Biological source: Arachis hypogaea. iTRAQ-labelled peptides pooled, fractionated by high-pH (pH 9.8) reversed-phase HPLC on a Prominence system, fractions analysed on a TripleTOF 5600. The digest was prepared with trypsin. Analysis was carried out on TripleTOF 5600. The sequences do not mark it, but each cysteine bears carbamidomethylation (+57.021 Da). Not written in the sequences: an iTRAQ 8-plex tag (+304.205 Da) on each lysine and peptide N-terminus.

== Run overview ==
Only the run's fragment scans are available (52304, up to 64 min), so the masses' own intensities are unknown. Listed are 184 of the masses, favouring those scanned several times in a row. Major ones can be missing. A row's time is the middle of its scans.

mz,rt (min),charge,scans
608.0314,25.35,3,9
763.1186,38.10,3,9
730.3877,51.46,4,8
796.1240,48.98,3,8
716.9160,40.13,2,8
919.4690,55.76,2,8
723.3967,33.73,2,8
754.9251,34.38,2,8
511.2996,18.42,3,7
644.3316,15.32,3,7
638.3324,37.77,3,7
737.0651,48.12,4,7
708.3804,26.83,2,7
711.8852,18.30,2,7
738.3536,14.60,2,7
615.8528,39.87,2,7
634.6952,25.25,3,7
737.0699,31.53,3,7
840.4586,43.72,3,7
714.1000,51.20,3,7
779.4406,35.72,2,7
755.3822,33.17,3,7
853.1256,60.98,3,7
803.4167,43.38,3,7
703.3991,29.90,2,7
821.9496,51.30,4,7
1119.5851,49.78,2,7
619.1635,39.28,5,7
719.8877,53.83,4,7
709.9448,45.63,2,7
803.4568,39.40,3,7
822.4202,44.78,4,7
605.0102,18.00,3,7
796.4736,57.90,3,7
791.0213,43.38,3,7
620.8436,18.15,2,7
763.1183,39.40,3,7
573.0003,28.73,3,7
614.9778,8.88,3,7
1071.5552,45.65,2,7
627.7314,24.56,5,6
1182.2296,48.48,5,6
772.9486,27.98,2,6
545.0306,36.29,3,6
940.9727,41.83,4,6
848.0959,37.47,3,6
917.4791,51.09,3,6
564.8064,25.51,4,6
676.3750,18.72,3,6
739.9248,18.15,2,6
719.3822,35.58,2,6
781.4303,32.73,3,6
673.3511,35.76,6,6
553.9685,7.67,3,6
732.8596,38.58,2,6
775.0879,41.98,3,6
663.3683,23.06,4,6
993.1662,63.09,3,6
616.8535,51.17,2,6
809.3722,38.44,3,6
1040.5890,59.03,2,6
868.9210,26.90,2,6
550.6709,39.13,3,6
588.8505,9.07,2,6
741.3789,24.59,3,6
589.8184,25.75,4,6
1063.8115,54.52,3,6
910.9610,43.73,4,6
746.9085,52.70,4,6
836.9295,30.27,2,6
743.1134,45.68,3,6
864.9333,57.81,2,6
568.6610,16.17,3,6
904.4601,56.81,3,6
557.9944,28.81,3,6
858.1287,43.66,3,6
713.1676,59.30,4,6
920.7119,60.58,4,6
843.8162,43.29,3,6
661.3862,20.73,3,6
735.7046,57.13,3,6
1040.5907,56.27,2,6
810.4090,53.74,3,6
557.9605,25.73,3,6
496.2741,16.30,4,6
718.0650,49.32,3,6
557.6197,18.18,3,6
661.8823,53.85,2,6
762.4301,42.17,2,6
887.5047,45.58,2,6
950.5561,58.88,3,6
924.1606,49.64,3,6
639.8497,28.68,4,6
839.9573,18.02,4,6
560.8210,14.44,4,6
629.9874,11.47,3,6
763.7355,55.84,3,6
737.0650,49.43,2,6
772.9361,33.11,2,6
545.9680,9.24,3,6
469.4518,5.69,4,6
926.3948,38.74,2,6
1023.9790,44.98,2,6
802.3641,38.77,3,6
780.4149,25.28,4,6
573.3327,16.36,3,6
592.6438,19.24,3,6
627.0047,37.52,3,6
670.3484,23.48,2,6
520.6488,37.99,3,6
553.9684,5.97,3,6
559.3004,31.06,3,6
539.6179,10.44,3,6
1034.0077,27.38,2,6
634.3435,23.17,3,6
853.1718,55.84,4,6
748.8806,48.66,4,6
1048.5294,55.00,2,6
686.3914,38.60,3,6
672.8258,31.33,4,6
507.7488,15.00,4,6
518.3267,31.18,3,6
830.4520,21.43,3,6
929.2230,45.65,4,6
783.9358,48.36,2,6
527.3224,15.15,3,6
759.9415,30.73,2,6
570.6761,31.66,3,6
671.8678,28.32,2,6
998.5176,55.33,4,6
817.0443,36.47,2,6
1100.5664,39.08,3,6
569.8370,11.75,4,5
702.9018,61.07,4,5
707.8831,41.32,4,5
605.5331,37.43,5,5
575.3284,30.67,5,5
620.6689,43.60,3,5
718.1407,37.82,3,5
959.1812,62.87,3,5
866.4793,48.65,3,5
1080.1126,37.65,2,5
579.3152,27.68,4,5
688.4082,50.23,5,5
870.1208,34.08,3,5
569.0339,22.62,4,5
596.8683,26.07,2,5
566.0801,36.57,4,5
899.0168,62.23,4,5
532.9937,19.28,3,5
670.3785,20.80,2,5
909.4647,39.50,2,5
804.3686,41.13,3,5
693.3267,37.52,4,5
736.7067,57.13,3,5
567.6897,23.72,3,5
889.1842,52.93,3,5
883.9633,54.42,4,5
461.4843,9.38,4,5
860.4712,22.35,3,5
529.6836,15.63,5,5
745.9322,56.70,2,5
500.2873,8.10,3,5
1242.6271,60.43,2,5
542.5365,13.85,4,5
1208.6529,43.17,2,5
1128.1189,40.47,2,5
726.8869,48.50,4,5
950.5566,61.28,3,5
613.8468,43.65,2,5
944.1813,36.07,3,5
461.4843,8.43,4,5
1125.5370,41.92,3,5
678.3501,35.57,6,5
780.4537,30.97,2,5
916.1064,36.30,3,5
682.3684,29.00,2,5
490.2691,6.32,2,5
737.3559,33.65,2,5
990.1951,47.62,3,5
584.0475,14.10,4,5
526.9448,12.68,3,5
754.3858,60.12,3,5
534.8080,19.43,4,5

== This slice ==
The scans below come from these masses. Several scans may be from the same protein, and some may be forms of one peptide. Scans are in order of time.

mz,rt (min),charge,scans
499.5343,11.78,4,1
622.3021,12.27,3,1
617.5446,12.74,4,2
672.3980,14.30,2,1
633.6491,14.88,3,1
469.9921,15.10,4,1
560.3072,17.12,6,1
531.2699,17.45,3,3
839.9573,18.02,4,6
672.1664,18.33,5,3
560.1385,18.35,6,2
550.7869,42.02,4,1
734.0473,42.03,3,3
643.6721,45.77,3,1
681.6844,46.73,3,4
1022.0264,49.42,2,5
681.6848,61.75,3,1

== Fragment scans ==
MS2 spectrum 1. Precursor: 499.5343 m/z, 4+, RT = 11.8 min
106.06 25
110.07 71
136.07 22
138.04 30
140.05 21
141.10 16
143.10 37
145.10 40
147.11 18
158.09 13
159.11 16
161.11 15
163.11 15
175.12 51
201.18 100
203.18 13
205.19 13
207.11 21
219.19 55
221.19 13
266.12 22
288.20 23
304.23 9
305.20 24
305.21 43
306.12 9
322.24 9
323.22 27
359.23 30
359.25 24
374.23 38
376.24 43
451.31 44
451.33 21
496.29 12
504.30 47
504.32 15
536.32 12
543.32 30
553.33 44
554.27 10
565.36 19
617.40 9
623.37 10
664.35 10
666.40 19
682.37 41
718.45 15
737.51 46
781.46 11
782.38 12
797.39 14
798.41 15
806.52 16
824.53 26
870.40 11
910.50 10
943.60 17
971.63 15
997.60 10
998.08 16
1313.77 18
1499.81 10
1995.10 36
Fragment matches: {"Imm-H": 110.07, "y1-NH3+": 158.09, "y1+": 175.12, "int. GHA": 266.12, "y2+": 288.20, "y3+": 359.23, "y4+": 496.29, "b4++": 543.32, "y5+": 553.33, "y6-H2O+": 664.35, "y6+": 682.37, "b1+": 737.51, "y7+": 797.39, "b2-H2O+": 806.52, "b2+": 824.53, "a3+": 943.60, "b3+": 971.63, "b6+": 1313.77, "b8+": 1499.81, "prec+": 1995.10}
Rank 1: KSFNLDEGHALR
Probability: 99%

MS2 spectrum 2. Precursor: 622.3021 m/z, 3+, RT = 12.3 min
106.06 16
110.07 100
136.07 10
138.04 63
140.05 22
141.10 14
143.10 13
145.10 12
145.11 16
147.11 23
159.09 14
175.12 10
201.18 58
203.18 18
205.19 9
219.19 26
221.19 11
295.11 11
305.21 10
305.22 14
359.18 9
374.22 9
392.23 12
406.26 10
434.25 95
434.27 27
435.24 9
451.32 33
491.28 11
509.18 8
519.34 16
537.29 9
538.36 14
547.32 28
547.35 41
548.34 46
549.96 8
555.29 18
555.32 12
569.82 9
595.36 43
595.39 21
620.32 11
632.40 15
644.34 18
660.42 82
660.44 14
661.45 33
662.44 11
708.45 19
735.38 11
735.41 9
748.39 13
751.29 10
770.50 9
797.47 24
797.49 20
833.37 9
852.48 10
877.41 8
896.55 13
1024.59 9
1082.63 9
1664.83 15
Fragment matches: {"y1+": 175.12, "a1+": 406.26, "b1+": 434.25, "b2+": 491.28, "b3+": 620.32, "y6+": 644.34, "b4+": 748.39, "b5+": 877.41}
Rank 1: EGEQEWGTPGSEVR
Probability: 90%

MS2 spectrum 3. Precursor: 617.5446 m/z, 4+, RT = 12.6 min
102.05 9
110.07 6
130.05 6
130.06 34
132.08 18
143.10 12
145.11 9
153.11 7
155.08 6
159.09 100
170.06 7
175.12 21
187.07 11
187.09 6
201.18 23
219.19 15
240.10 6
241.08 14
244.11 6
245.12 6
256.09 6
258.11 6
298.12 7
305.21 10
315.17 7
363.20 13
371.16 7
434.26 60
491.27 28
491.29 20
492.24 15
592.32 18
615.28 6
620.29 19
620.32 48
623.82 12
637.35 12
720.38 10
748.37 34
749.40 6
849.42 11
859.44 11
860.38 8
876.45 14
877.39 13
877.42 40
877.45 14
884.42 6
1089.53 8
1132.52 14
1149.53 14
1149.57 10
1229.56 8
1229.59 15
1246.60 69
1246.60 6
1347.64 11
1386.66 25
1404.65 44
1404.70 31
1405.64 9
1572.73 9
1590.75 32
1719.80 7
Compared with scan 2, this peptide measures about 602.26 Da heavier. The peaks in common include scan 2's b1+, b2+, b3+, b4+, b5+ and y1+. Shifted by that mass: that scan's y6+ to 1246.60 (y11+ here).
Fragment matches: {"Imm-E": 102.05, "int. PG": 155.08, "Imm-W": 159.09, "y1+": 175.12, "int. GE": 187.07, "int. EQ-H2O": 240.10, "int. WG": 244.11, "y2-NH3+": 245.12, "int. EQ": 258.11, "cleaved tag": 305.21, "y3+": 363.20, "b1+": 434.26, "b2+": 491.29, "y4+": 492.24, "a3+": 592.32, "y11-NH3++": 615.28, "b3+": 620.32, "a4+": 720.38, "b4+": 748.37, "a5+": 849.42, "y7-NH3+": 859.44, "y15++": 860.38, "y7+": 876.45, "b5+": 877.42, "y7+ iso1": 877.45, "y10-NH3+": 1132.52, "y10+": 1149.53, "y11-NH3+": 1229.56, "y11+": 1246.60, "y12+": 1347.64, "y13-H2O+": 1386.66, "y13+": 1404.65, "y14-H2O+": 1572.73, "y14+": 1590.75, "y15+": 1719.80}
Rank 1: EGEQEWGTPGSEVREETSR
Probability: 99%

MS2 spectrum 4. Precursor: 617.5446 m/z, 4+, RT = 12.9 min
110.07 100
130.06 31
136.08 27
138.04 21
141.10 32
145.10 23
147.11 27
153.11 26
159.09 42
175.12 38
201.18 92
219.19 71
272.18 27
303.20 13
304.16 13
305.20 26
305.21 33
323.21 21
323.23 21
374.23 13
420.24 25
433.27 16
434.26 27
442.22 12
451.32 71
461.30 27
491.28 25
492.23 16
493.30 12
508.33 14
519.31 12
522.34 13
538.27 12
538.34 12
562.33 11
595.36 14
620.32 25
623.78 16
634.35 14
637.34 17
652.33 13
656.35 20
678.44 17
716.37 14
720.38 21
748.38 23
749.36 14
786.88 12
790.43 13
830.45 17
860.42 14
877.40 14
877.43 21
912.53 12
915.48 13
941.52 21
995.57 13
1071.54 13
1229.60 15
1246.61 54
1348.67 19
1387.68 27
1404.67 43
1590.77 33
The same precursor as scan 3 and at about the same time. Shared peaks include scan 3's b2+, b3+, b4+, b5+, y1+, y11+, y13+ and y14+.
Fragment matches: {"Imm-W": 159.09, "y1+": 175.12, "cleaved tag": 305.21, "b1+": 434.26, "b2+": 491.28, "b3+": 620.32, "b4+": 748.38, "y14-H2O++": 786.88, "b5+": 877.43, "y11-NH3+": 1229.60, "y11+": 1246.61, "y13+": 1404.67, "y14+": 1590.77}
Rank 1: EGEQEWGTPGSEVREETSR
Probability: 90%

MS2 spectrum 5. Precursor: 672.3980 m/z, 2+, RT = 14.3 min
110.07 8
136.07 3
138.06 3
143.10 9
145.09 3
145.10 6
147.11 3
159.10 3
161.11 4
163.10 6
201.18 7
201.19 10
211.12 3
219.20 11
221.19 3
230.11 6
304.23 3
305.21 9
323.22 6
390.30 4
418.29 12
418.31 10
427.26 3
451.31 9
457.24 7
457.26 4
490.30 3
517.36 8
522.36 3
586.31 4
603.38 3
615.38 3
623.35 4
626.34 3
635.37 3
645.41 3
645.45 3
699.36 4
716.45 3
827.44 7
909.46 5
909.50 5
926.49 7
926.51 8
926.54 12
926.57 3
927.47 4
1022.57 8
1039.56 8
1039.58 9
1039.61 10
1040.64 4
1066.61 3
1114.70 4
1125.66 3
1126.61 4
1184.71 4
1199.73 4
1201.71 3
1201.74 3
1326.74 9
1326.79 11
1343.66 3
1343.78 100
Fragment matches: {"y2+": 230.11, "cleaved tag": 305.21, "a1+": 390.30, "b1+": 418.29, "y4+": 457.24, "b2+": 517.36, "b3+": 645.41, "y6+": 699.36, "y7+": 827.44, "y8-NH3+": 909.46, "y8+": 926.51, "b7+": 1114.70, "prec+": 1343.78}
Rank 1: IVQIEARPN
Probability: 45%

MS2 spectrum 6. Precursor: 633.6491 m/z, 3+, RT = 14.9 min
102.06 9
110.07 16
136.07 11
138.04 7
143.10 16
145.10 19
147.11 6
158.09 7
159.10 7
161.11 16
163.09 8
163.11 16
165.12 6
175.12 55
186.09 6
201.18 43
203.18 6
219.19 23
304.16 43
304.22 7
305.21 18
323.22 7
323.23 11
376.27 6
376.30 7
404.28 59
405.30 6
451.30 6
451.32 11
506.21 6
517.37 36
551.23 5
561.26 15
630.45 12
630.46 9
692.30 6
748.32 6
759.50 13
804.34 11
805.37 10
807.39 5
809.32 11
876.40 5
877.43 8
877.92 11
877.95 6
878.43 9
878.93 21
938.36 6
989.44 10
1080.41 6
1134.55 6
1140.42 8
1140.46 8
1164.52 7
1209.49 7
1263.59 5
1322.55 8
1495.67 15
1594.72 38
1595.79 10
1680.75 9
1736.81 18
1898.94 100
Fragment matches: {"Imm-E": 102.06, "y1-NH3+": 158.09, "y1+": 175.12, "int. AGG": 186.09, "y2+": 304.16, "cleaved tag": 305.21, "b1+": 404.28, "b2+": 517.37, "y4+": 561.26, "b3+": 630.45, "b4+": 759.50, "y7+": 804.34, "y9+": 989.44, "y10+": 1140.46, "y13+": 1495.67, "b12+": 1595.79, "prec+": 1898.94}
Rank 1: VLLEENAGGEQEER with a sodium ion in place of a proton (+21.982 Da) (unlocalised)
Probability: 90%

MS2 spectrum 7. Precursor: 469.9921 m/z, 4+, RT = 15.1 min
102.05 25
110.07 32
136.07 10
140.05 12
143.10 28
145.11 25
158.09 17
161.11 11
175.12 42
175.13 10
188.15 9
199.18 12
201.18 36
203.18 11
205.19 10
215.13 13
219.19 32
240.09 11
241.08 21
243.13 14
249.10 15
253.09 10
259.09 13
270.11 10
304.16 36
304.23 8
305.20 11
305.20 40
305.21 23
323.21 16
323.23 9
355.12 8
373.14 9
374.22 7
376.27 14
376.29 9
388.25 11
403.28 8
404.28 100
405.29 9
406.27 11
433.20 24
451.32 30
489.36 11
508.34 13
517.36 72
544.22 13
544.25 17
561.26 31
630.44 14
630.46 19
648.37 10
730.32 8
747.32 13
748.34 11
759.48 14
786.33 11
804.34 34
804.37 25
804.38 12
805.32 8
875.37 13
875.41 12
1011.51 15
Against scan 6, the neutral mass is about 21.99 Da lighter. The peaks in common include that scan's b1+, b2+, b3+, y1+, y2+, y4+ and y7+.
Fragment matches: {"Imm-E": 102.05, "y1-NH3+": 158.09, "y1+": 175.12, "y2+": 304.16, "b1+": 404.28, "y3+": 433.20, "a2+": 489.36, "b2+": 517.36, "y4+": 561.26, "b3+": 630.44, "y6+": 747.32, "b4+": 759.48, "y7-H2O+": 786.33, "y7+": 804.34, "y8+": 875.37}
Rank 1: VLLEENAGGEQEER
Probability: 99%

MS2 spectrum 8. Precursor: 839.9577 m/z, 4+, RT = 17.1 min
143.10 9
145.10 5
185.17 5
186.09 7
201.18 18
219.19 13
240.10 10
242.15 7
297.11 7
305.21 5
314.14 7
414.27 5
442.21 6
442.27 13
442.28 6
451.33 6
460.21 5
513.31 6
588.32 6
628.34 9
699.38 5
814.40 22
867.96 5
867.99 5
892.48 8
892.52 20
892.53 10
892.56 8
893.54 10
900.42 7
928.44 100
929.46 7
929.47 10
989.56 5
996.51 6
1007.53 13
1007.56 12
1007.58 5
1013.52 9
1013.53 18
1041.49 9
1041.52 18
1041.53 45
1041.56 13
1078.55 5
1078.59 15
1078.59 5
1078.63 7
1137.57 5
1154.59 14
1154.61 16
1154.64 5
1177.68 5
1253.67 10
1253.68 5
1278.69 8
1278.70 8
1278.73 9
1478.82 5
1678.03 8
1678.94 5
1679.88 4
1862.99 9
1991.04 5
Fragment matches: {"int. QG": 186.09, "int. IQ": 242.15, "a1+": 414.27, "int. QQGQ": 442.21, "b1+": 442.27, "y1+": 451.33, "b2+": 513.31, "b3+": 628.34, "b4+": 699.38, "b5+": 814.40, "y14++": 867.96, "y5+": 892.53, "b6+": 928.44, "y6+": 1007.56, "a7+": 1013.53, "b7+": 1041.53, "y7+": 1078.59, "b8-NH3+": 1137.57, "b8+": 1154.61, "y8+": 1177.68, "b9+": 1253.68, "y9+": 1278.70, "y11+": 1478.82, "b13+": 1679.88, "y15+": 1862.99, "y16+": 1991.04}
Rank 1: HADADNILVIQQGQATVTVAN[Deamidated]GNNRK
Probability: 98%

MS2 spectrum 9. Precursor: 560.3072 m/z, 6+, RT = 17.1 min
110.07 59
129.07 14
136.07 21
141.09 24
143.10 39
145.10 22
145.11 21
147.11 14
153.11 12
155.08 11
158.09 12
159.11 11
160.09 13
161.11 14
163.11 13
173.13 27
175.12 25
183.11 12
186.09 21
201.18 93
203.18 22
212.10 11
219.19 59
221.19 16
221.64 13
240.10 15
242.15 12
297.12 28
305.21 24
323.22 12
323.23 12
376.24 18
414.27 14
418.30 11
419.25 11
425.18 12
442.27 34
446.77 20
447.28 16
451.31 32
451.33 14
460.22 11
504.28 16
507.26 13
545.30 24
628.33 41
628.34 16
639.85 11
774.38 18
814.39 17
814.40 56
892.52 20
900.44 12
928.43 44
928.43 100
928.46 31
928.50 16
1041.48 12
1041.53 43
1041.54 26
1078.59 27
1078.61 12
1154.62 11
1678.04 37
Same neutral mass as scan 8, at another charge and at about the same time. Shared peaks include scan 8's b1+, b3+, b5+, b6+, b7+, b8+, y5+ and y7+.
Fragment matches: {"Imm-H": 110.07, "b1++": 221.64, "a1+": 414.27, "b1+": 442.27, "y5++": 446.77, "y6++": 504.28, "b3+": 628.33, "y9++": 639.85, "b5+": 814.40, "y5+": 892.52, "b6+": 928.43, "b7+": 1041.53, "y7+": 1078.59, "b8+": 1154.62}
Rank 1: HADADNILVIQQGQATVTVAN[Deamidated]GNNRK
Probability: 90%

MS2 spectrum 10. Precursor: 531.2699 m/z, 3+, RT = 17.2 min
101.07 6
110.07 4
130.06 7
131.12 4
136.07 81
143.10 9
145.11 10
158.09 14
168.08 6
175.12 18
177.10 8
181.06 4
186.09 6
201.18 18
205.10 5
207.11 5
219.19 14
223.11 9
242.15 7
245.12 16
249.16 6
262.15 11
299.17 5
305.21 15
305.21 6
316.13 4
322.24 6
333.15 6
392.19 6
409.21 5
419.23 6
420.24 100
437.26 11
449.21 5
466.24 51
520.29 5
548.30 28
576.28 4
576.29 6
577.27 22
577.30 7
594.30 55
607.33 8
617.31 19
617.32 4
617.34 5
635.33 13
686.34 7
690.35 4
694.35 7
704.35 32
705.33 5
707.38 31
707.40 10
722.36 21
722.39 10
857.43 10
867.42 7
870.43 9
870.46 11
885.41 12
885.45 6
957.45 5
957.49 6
Fragment matches: {"Imm-Q": 101.07, "Imm-Y": 136.07, "y1-NH3+": 158.09, "y1+": 175.12, "int. GF-CO": 177.10, "int. QG": 186.09, "int. GF": 205.10, "int. LQ": 242.15, "y2-NH3+": 245.12, "y2+": 262.15, "int. LQG": 299.17, "cleaved tag": 305.21, "int. QGF": 333.15, "y3-NH3+": 392.19, "y3+": 409.21, "b1+": 420.24, "y4-NH3+": 449.21, "y4+": 466.24, "a2+": 520.29, "b2+": 548.30, "y5-H2O+": 576.29, "y5-NH3+": 577.27, "y5+": 594.30, "a3+": 607.33, "b3-H2O+": 617.32, "b3+": 635.33, "y6-NH3+": 690.35, "b4-H2O+": 704.35, "b4-NH3+": 705.33, "y6+": 707.38, "b4+": 722.36, "a5+": 857.43, "b5-H2O+": 867.42, "y7+": 870.43, "b5+": 885.41, "y8+": 957.49}
Rank 1: DQSSYLQGFSR
Probability: 99%

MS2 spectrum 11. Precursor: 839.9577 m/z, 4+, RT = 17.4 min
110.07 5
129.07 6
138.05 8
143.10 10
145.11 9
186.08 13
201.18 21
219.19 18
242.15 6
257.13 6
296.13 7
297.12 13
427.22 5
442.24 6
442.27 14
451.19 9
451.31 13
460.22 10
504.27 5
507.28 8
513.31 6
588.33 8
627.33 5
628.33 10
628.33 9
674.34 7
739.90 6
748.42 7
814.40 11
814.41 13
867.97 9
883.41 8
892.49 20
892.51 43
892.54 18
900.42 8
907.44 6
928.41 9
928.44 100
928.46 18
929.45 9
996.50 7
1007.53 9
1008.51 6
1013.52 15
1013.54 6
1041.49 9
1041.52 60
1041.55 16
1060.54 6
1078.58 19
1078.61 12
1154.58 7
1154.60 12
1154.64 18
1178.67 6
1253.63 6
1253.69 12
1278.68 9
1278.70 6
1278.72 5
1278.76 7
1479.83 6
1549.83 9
The same precursor as scan 8 and at about the same time. Shared peaks include scan 8's b7+, b8+, b9+, y1+, y5+, y7+, y9+ and y14++.
Fragment matches: {"Imm-H": 110.07, "int. IQ": 242.15, "b1+": 442.27, "y1+": 451.31, "y6++": 504.27, "b2+": 513.31, "b3+": 628.33, "y11++": 739.90, "b5+": 814.40, "y14++": 867.97, "y5+": 892.54, "b6+": 928.44, "y6+": 1007.53, "b7+": 1041.52, "y7+": 1078.58, "b8+": 1154.60, "b9+": 1253.69, "y9+": 1278.70, "y12+": 1549.83}
Rank 1: HADADNILVIQQGQATVTVAN[Deamidated]GNNRK
Probability: 98%

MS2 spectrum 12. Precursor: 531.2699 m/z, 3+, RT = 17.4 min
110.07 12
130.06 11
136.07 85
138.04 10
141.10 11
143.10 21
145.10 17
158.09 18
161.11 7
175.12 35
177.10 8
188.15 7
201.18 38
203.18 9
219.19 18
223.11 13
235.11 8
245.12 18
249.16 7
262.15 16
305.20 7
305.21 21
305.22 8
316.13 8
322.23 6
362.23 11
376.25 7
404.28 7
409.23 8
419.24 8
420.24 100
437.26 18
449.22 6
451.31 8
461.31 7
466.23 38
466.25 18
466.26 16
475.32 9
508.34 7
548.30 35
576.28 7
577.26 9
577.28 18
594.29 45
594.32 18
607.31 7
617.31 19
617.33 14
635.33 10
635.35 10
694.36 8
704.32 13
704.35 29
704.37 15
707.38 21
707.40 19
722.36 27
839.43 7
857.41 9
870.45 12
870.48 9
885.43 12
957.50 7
The same precursor as scan 10 and at about the same time. Recurring here: scan 10's b5+, y1+, y2+, y4+, y5+, y6+, y7+ and y8+.
Fragment matches: {"Imm-Y": 136.07, "y1-NH3+": 158.09, "y1+": 175.12, "int. FS": 235.11, "y2-NH3+": 245.12, "y2+": 262.15, "y3+": 409.23, "b1+": 420.24, "y4-NH3+": 449.22, "y4+": 466.25, "b2+": 548.30, "y5-H2O+": 576.28, "y5-NH3+": 577.28, "y5+": 594.29, "b3-H2O+": 617.31, "b3+": 635.33, "b4-H2O+": 704.35, "y6+": 707.38, "b4+": 722.36, "y7+": 870.45, "b5+": 885.43, "y8+": 957.50}
Rank 1: DQSSYLQGFSR
Probability: 99%

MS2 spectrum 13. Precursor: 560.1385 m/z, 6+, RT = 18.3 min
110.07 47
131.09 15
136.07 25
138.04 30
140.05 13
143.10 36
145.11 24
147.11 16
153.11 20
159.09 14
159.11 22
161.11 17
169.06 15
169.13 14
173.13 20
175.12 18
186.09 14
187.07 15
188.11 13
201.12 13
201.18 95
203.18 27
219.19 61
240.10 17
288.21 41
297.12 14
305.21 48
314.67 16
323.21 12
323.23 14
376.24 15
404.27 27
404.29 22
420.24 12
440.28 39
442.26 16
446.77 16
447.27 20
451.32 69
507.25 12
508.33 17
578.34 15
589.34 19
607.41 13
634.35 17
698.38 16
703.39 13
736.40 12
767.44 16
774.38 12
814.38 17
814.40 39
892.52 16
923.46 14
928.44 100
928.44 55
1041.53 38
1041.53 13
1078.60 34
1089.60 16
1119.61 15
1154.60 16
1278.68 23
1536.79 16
Compared with scan 9, the neutral mass is about 1.01 Da lighter. Shared peaks include scan 9's b5+, b6+, b7+, b8+, y5+ and y5++.
Fragment matches: {"Imm-H": 110.07, "cleaved tag": 305.21, "b3++": 314.67, "y5++": 446.77, "y1+": 451.32, "y2+": 607.41, "b5+": 814.40, "y5+": 892.52, "b6+": 928.44, "b7+": 1041.53, "b8+": 1154.60}
Rank 1: HADADNILVIQQGQATVTVANGNNRK
Probability: 90%

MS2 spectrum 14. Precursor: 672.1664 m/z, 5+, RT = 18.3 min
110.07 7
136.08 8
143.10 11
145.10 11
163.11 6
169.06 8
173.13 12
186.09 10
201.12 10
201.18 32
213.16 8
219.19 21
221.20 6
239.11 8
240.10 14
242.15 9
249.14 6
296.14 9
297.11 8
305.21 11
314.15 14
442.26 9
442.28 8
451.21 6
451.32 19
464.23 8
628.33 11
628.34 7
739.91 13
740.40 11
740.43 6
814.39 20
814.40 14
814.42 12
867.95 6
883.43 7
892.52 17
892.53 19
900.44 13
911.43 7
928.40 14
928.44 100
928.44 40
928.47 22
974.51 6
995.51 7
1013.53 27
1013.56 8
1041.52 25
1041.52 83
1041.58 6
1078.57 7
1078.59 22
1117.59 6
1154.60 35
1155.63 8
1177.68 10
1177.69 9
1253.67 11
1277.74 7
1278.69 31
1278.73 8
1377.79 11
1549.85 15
The same neutral mass as scan 9, in a different charge state. The peaks in common include scan 9's b1+, b3+, b5+, b6+, b7+, b8+, y5+ and y7+.
Fragment matches: {"Imm-H": 110.07, "cleaved tag": 305.21, "b1+": 442.28, "y1+": 451.32, "b3+": 628.33, "y11++": 739.91, "b5+": 814.40, "y5+": 892.53, "a6+": 900.44, "b6-NH3+": 911.43, "b6+": 928.44, "a7+": 1013.53, "b7+": 1041.52, "y7+": 1078.59, "b8+": 1154.60, "y8+": 1177.68, "b9+": 1253.67, "y9+": 1278.69, "y10+": 1377.79, "y12+": 1549.85}
Rank 1: HADADNILVIQQGQATVTVAN[Deamidated]GNNRK
Probability: 95%

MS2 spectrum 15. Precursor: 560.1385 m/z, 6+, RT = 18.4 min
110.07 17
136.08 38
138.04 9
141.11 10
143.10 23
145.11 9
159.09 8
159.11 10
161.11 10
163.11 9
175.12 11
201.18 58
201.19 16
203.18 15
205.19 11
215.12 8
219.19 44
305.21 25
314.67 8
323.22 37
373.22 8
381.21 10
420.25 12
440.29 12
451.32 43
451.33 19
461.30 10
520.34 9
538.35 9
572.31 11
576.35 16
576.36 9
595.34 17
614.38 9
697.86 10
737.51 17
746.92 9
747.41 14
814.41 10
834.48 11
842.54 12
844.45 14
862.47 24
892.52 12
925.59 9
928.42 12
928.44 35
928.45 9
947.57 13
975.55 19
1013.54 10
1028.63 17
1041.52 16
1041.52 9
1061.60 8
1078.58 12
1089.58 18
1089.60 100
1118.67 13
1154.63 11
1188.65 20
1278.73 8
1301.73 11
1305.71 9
Same precursor as scan 13 and at about the same time. Recurring here: that scan's b3++, b6+, b7+, y1+ and y5+.
Fragment matches: {"Imm-H": 110.07, "cleaved tag": 305.21, "b3++": 314.67, "y1+": 451.32, "y5+": 892.52, "b6+": 928.44, "b7+": 1041.52}
Rank 1: HADADNILVIQQGQATVTVANGNNRK
Probability: 90%

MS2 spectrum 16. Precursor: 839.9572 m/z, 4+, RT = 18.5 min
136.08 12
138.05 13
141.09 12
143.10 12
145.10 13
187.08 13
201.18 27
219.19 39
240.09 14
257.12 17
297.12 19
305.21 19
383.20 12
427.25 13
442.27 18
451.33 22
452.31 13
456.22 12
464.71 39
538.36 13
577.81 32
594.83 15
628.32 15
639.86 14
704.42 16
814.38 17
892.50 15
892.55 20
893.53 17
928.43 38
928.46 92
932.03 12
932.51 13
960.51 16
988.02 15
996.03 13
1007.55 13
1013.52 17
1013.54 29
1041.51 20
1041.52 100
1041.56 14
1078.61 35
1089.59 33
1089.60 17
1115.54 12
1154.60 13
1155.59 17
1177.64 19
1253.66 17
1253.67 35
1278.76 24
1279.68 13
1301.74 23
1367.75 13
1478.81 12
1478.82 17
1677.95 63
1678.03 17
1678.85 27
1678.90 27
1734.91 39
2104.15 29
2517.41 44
Same neutral mass as scan 9, at another charge. Recurring here: scan 9's b1+, b6+, b7+, b8+, y7+ and y9++.
Fragment matches: {"int. GQA": 257.12, "cleaved tag": 305.21, "b1+": 442.27, "y1+": 451.33, "b8++": 577.81, "y9++": 639.86, "b6+": 928.43, "y16++": 996.03, "y6+": 1007.55, "b7+": 1041.52, "y7+": 1078.61, "b8+": 1154.60, "y8+": 1177.64, "b9+": 1253.67, "y11+": 1478.82, "y13+": 1677.95, "prec++": 1678.90, "y14+": 1734.91, "y17+": 2104.15}
Rank 1: HADADNILVIQQGQATVTVAN[Deamidated]GNNRK
Probability: 80%
Also possible: HADADNILVIQQGQATVTVANGNN[Deamidated]RK 10%; HADADNILVIQQGQATVTVANGN[Deamidated]NRK 10%

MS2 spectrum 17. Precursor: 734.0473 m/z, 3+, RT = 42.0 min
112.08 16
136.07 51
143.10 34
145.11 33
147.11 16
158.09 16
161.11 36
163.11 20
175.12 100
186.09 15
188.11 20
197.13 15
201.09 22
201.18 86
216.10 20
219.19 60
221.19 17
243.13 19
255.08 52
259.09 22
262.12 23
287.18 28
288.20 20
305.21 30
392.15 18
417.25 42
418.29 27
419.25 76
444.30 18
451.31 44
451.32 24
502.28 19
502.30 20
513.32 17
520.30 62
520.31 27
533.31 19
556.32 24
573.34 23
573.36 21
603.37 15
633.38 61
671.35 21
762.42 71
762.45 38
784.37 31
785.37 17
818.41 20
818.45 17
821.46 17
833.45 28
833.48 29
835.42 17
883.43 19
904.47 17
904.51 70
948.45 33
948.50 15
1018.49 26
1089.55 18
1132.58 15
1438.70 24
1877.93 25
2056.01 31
Fragment matches: {"y1-NH3+": 158.09, "y1+": 175.12, "y4++": 287.18, "b1+": 419.25, "y3+": 444.30, "b2-H2O+": 502.30, "b2+": 520.30, "y4-NH3+": 556.32, "y4+": 573.34, "b3+": 633.38, "y5-NH3+": 671.35, "b4+": 762.42, "y13++": 784.37, "y6-NH3+": 818.41, "b5+": 833.45, "y6+": 835.42, "b6+": 904.51, "y8-NH3+": 1018.49, "y12+": 1438.70}
Rank 1: NTLEAAFNAEFN[Deamidated]EIRR
Probability: 99%

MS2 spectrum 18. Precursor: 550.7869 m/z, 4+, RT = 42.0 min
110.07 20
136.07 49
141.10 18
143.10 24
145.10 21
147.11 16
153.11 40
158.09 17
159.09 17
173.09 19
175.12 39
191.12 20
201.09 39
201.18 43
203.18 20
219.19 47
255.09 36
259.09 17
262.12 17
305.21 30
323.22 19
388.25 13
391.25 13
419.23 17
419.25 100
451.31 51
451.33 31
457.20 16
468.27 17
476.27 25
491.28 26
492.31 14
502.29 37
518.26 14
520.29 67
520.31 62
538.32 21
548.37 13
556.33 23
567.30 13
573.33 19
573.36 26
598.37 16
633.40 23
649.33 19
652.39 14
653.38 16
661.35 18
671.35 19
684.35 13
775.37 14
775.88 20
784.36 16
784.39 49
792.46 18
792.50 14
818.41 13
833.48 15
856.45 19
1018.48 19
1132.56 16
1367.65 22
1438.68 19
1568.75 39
Same neutral mass as scan 17, at another charge and at about the same time. The peaks in common include that scan's b1+, b3+, y1+, y12+ and y13++.
Fragment matches: {"y1+": 175.12, "a1+": 391.25, "b1+": 419.25, "a2+": 492.31, "b2-H2O+": 502.29, "y8++": 518.26, "b2+": 520.31, "y4+": 573.36, "b3+": 633.40, "y5-NH3+": 671.35, "y13-H2O++": 775.37, "y13++": 784.39, "y6-NH3+": 818.41, "b5+": 833.48, "y8-NH3+": 1018.48, "y11+": 1367.65, "y12+": 1438.68}
Rank 1: NTLEAAFNAEFN[Deamidated]EIRR
Probability: 95%

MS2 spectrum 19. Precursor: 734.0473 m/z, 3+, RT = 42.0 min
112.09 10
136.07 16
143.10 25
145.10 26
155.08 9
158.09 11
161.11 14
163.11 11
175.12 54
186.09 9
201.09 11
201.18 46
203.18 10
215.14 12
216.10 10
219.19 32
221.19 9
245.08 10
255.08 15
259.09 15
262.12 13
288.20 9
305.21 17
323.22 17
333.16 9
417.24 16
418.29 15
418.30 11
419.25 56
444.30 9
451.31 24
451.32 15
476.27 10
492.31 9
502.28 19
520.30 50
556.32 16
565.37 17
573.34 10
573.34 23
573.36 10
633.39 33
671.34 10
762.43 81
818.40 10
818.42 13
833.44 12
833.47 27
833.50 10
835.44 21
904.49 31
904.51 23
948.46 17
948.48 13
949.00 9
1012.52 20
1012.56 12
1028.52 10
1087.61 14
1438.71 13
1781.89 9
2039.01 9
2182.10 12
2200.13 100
The same precursor as scan 17 and at about the same time. Shared peaks include that scan's b3+, b4+, b6+, y1+, y3+, y4+, y6+ and y12+.
Fragment matches: {"Imm-R-NH3": 112.09, "y1+": 175.12, "int. AFN": 333.16, "b1+": 419.25, "y3+": 444.30, "a2+": 492.31, "b2-H2O+": 502.28, "b2+": 520.30, "y4-NH3+": 556.32, "y4+": 573.34, "b3+": 633.39, "y5-NH3+": 671.34, "b4+": 762.43, "y6-NH3+": 818.42, "b5+": 833.47, "y6+": 835.44, "b6+": 904.51, "y12+": 1438.71, "y15+": 1781.89, "prec+": 2200.13}
Rank 1: NTLEAAFNAEFN[Deamidated]EIRR
Probability: 99%

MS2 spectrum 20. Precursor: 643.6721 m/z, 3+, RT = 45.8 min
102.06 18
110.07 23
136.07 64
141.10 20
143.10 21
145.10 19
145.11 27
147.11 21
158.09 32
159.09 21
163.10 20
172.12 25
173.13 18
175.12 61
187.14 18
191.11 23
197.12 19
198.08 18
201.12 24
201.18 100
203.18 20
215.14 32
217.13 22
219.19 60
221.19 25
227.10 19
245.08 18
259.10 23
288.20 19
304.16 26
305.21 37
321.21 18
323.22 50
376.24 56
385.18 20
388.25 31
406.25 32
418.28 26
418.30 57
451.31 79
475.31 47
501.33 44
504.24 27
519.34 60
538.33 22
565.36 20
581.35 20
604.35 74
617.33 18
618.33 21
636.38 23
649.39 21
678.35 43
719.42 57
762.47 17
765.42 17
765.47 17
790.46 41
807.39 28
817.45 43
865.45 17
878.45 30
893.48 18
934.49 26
Fragment matches: {"Imm-E": 102.06, "y1-NH3+": 158.09, "y1+": 175.12, "y2+": 288.20, "cleaved tag": 305.21, "b1+": 406.25, "b2-H2O+": 501.33, "int. FNEI": 504.24, "b2+": 519.34, "y5+": 678.35, "b4+": 719.42, "b5+": 790.46, "y6+": 807.39, "y7+": 878.45}
Rank 1: TLEAAFNAEFNEIR
Probability: 99%

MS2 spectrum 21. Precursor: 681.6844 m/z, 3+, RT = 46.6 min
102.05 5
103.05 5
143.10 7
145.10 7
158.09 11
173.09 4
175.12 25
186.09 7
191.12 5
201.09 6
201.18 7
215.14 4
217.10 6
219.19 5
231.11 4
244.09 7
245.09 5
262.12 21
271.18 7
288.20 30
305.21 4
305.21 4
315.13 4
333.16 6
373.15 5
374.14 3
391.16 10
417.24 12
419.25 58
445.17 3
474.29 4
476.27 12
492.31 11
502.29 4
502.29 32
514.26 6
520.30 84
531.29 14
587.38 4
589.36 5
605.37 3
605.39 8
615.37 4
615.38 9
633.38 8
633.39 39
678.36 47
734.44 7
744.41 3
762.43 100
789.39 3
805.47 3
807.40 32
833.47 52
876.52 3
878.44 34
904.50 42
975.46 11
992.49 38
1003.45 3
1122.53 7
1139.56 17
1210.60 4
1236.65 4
Relative to scan 20, this peptide measures about 114.04 Da heavier. Recurring here: that scan's y1+, y2+, y5+, y6+ and y7+. Moved by the same mass: that scan's b1+ to 520.30 (b2+ here), b2+ to 633.39 (b3+ here), b4+ to 833.47 (b5+ here), b5+ to 904.50 (b6+ here).
Fragment matches: {"Imm-E": 102.05, "y1-NH3+": 158.09, "int. EA-CO": 173.09, "y1+": 175.12, "int. NA": 186.09, "int. EA": 201.09, "int. TL": 215.14, "int. NE": 244.09, "int. FN": 262.12, "y2-NH3+": 271.18, "y2+": 288.20, "cleaved tag": 305.21, "int. NAE": 315.13, "int. AFN": 333.16, "int. EFN-H2O": 373.15, "int. EFN": 391.16, "y3+": 417.24, "b1+": 419.25, "a2+": 492.31, "b2-H2O+": 502.29, "y4-NH3+": 514.26, "b2+": 520.30, "y4+": 531.29, "a3+": 605.39, "b3-H2O+": 615.38, "b3+": 633.39, "y5+": 678.36, "a4+": 734.44, "b4-H2O+": 744.41, "b4+": 762.43, "y6-H2O+": 789.39, "a5+": 805.47, "y6+": 807.40, "b5+": 833.47, "y7+": 878.44, "b6+": 904.50, "y8-NH3+": 975.46, "y8+": 992.49, "y9-NH3+": 1122.53, "y9+": 1139.56, "y10+": 1210.60, "b9+": 1236.65}
Rank 1: NTLEAAFNAEFNEIR
Probability: 99%

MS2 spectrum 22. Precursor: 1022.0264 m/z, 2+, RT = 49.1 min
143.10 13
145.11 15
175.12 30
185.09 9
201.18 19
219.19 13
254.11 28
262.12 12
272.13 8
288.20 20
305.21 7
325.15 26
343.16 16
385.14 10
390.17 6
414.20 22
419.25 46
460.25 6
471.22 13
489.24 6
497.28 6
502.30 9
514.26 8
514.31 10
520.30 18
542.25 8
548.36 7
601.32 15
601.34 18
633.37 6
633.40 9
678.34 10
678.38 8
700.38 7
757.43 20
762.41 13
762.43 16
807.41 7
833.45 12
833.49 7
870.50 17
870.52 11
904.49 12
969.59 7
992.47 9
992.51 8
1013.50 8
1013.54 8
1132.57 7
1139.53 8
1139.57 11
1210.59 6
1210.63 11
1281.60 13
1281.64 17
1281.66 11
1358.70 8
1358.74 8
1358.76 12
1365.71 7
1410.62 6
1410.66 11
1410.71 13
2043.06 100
The same neutral mass as scan 21, at another charge, but 3 min later. Shared peaks include scan 21's b4+, b5+, b6+, y1+, y2+, y6+, y8+ and y10+.
Fragment matches: {"y1+": 175.12, "y2+": 288.20, "cleaved tag": 305.21, "b1+": 419.25, "b2-H2O+": 502.30, "y4-NH3+": 514.26, "b2+": 520.30, "b4+": 762.43, "y6+": 807.41, "b5+": 833.45, "b6+": 904.49, "y8+": 992.47, "prec-NH3++": 1013.50, "y9+": 1139.53, "y10+": 1210.59, "y11+": 1281.64, "b10+": 1365.71, "y12+": 1410.66}
Rank 1: NTLEAAFNAEFNEIR
Probability: 99%

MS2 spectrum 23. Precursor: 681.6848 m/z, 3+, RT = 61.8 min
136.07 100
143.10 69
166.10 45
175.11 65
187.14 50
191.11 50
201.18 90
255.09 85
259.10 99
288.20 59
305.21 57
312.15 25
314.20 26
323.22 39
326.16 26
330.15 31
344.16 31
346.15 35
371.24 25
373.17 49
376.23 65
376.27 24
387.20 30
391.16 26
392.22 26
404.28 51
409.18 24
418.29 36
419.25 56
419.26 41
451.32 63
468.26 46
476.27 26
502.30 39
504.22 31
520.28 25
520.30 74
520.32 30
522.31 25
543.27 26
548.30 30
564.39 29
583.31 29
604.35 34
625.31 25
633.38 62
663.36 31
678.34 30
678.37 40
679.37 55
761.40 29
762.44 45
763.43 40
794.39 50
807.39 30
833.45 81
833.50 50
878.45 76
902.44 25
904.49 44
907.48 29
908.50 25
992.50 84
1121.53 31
The same precursor as scan 21, but 15 min later. Recurring here: scan 21's b3+, b4+, b6+, y2+, y5+, y6+, y7+ and y8+.
Fragment matches: {"y2+": 288.20, "int. EFN": 391.16, "b1+": 419.25, "b2-H2O+": 502.30, "b2+": 520.30, "b3+": 633.38, "y5+": 678.37, "b4+": 762.44, "y6+": 807.39, "y7+": 878.45, "b6+": 904.49, "y8+": 992.50, "y9-H2O+": 1121.53}
Rank 1: NTLEAAFNAEFNEIR
Probability: 99%

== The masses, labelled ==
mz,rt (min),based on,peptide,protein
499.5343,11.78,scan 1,KSFNLDEGHALR,"Allergen Ara h 1, clone P17 (P43237)"
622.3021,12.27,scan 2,EGEQEWGTPGSEVR,"Allergen Ara h 1, clone P17 (P43237)"
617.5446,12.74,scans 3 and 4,EGEQEWGTPGSEVREETSR,"Allergen Ara h 1, clone P17 (P43237)"
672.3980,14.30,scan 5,IVQIEARPN (only a guess),"Allergen Ara h 1, clone P17 (P43237), if the peptide is right"
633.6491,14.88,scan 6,"VLLEENAGGEQEER and a sodium ion in place of a proton (+21.982 Da), position not fixed by the fragments","Allergen Ara h 1, clone P17 (P43237)"
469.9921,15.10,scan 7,VLLEENAGGEQEER,"Allergen Ara h 1, clone P17 (P43237)"
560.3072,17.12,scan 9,HADADNILVIQQGQATVTVAN[Deamidated]GNNRK,"Allergen Ara h 1, clone P17 (P43237)"
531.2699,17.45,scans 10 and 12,DQSSYLQGFSR,"Allergen Ara h 1, clone P17 (P43237)"
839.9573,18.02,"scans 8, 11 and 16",HADADNILVIQQGQATVTVAN[Deamidated]GNNRK,"Allergen Ara h 1, clone P17 (P43237)"
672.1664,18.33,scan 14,HADADNILVIQQGQATVTVAN[Deamidated]GNNRK,"Allergen Ara h 1, clone P17 (P43237)"
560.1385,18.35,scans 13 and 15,HADADNILVIQQGQATVTVANGNNRK,"Allergen Ara h 1, clone P17 (P43237)"
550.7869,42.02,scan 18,NTLEAAFNAEFN[Deamidated]EIRR,"Allergen Ara h 1, clone P17 (P43237)"
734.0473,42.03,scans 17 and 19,NTLEAAFNAEFN[Deamidated]EIRR,"Allergen Ara h 1, clone P17 (P43237)"
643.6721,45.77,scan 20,TLEAAFNAEFNEIR,"Allergen Ara h 1, clone P17 (P43237)"
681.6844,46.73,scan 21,NTLEAAFNAEFNEIR,"Allergen Ara h 1, clone P17 (P43237)"
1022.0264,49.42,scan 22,NTLEAAFNAEFNEIR,"Allergen Ara h 1, clone P17 (P43237)"
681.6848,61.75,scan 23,NTLEAAFNAEFNEIR,"Allergen Ara h 1, clone P17 (P43237)"

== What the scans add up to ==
- Scans 1, 2, 3, 4, 6, 7, 8, 9, 10, 11, 12, 13, 14, 15, 16, 17, 18, 19, 20, 21, 22 and 23: 9 peptides of Allergen Ara h 1, clone P17 (P43237). These scans cover residues 147-165, 223-259 and 302-342 of its 614 residues. Scan 5 may belong here too.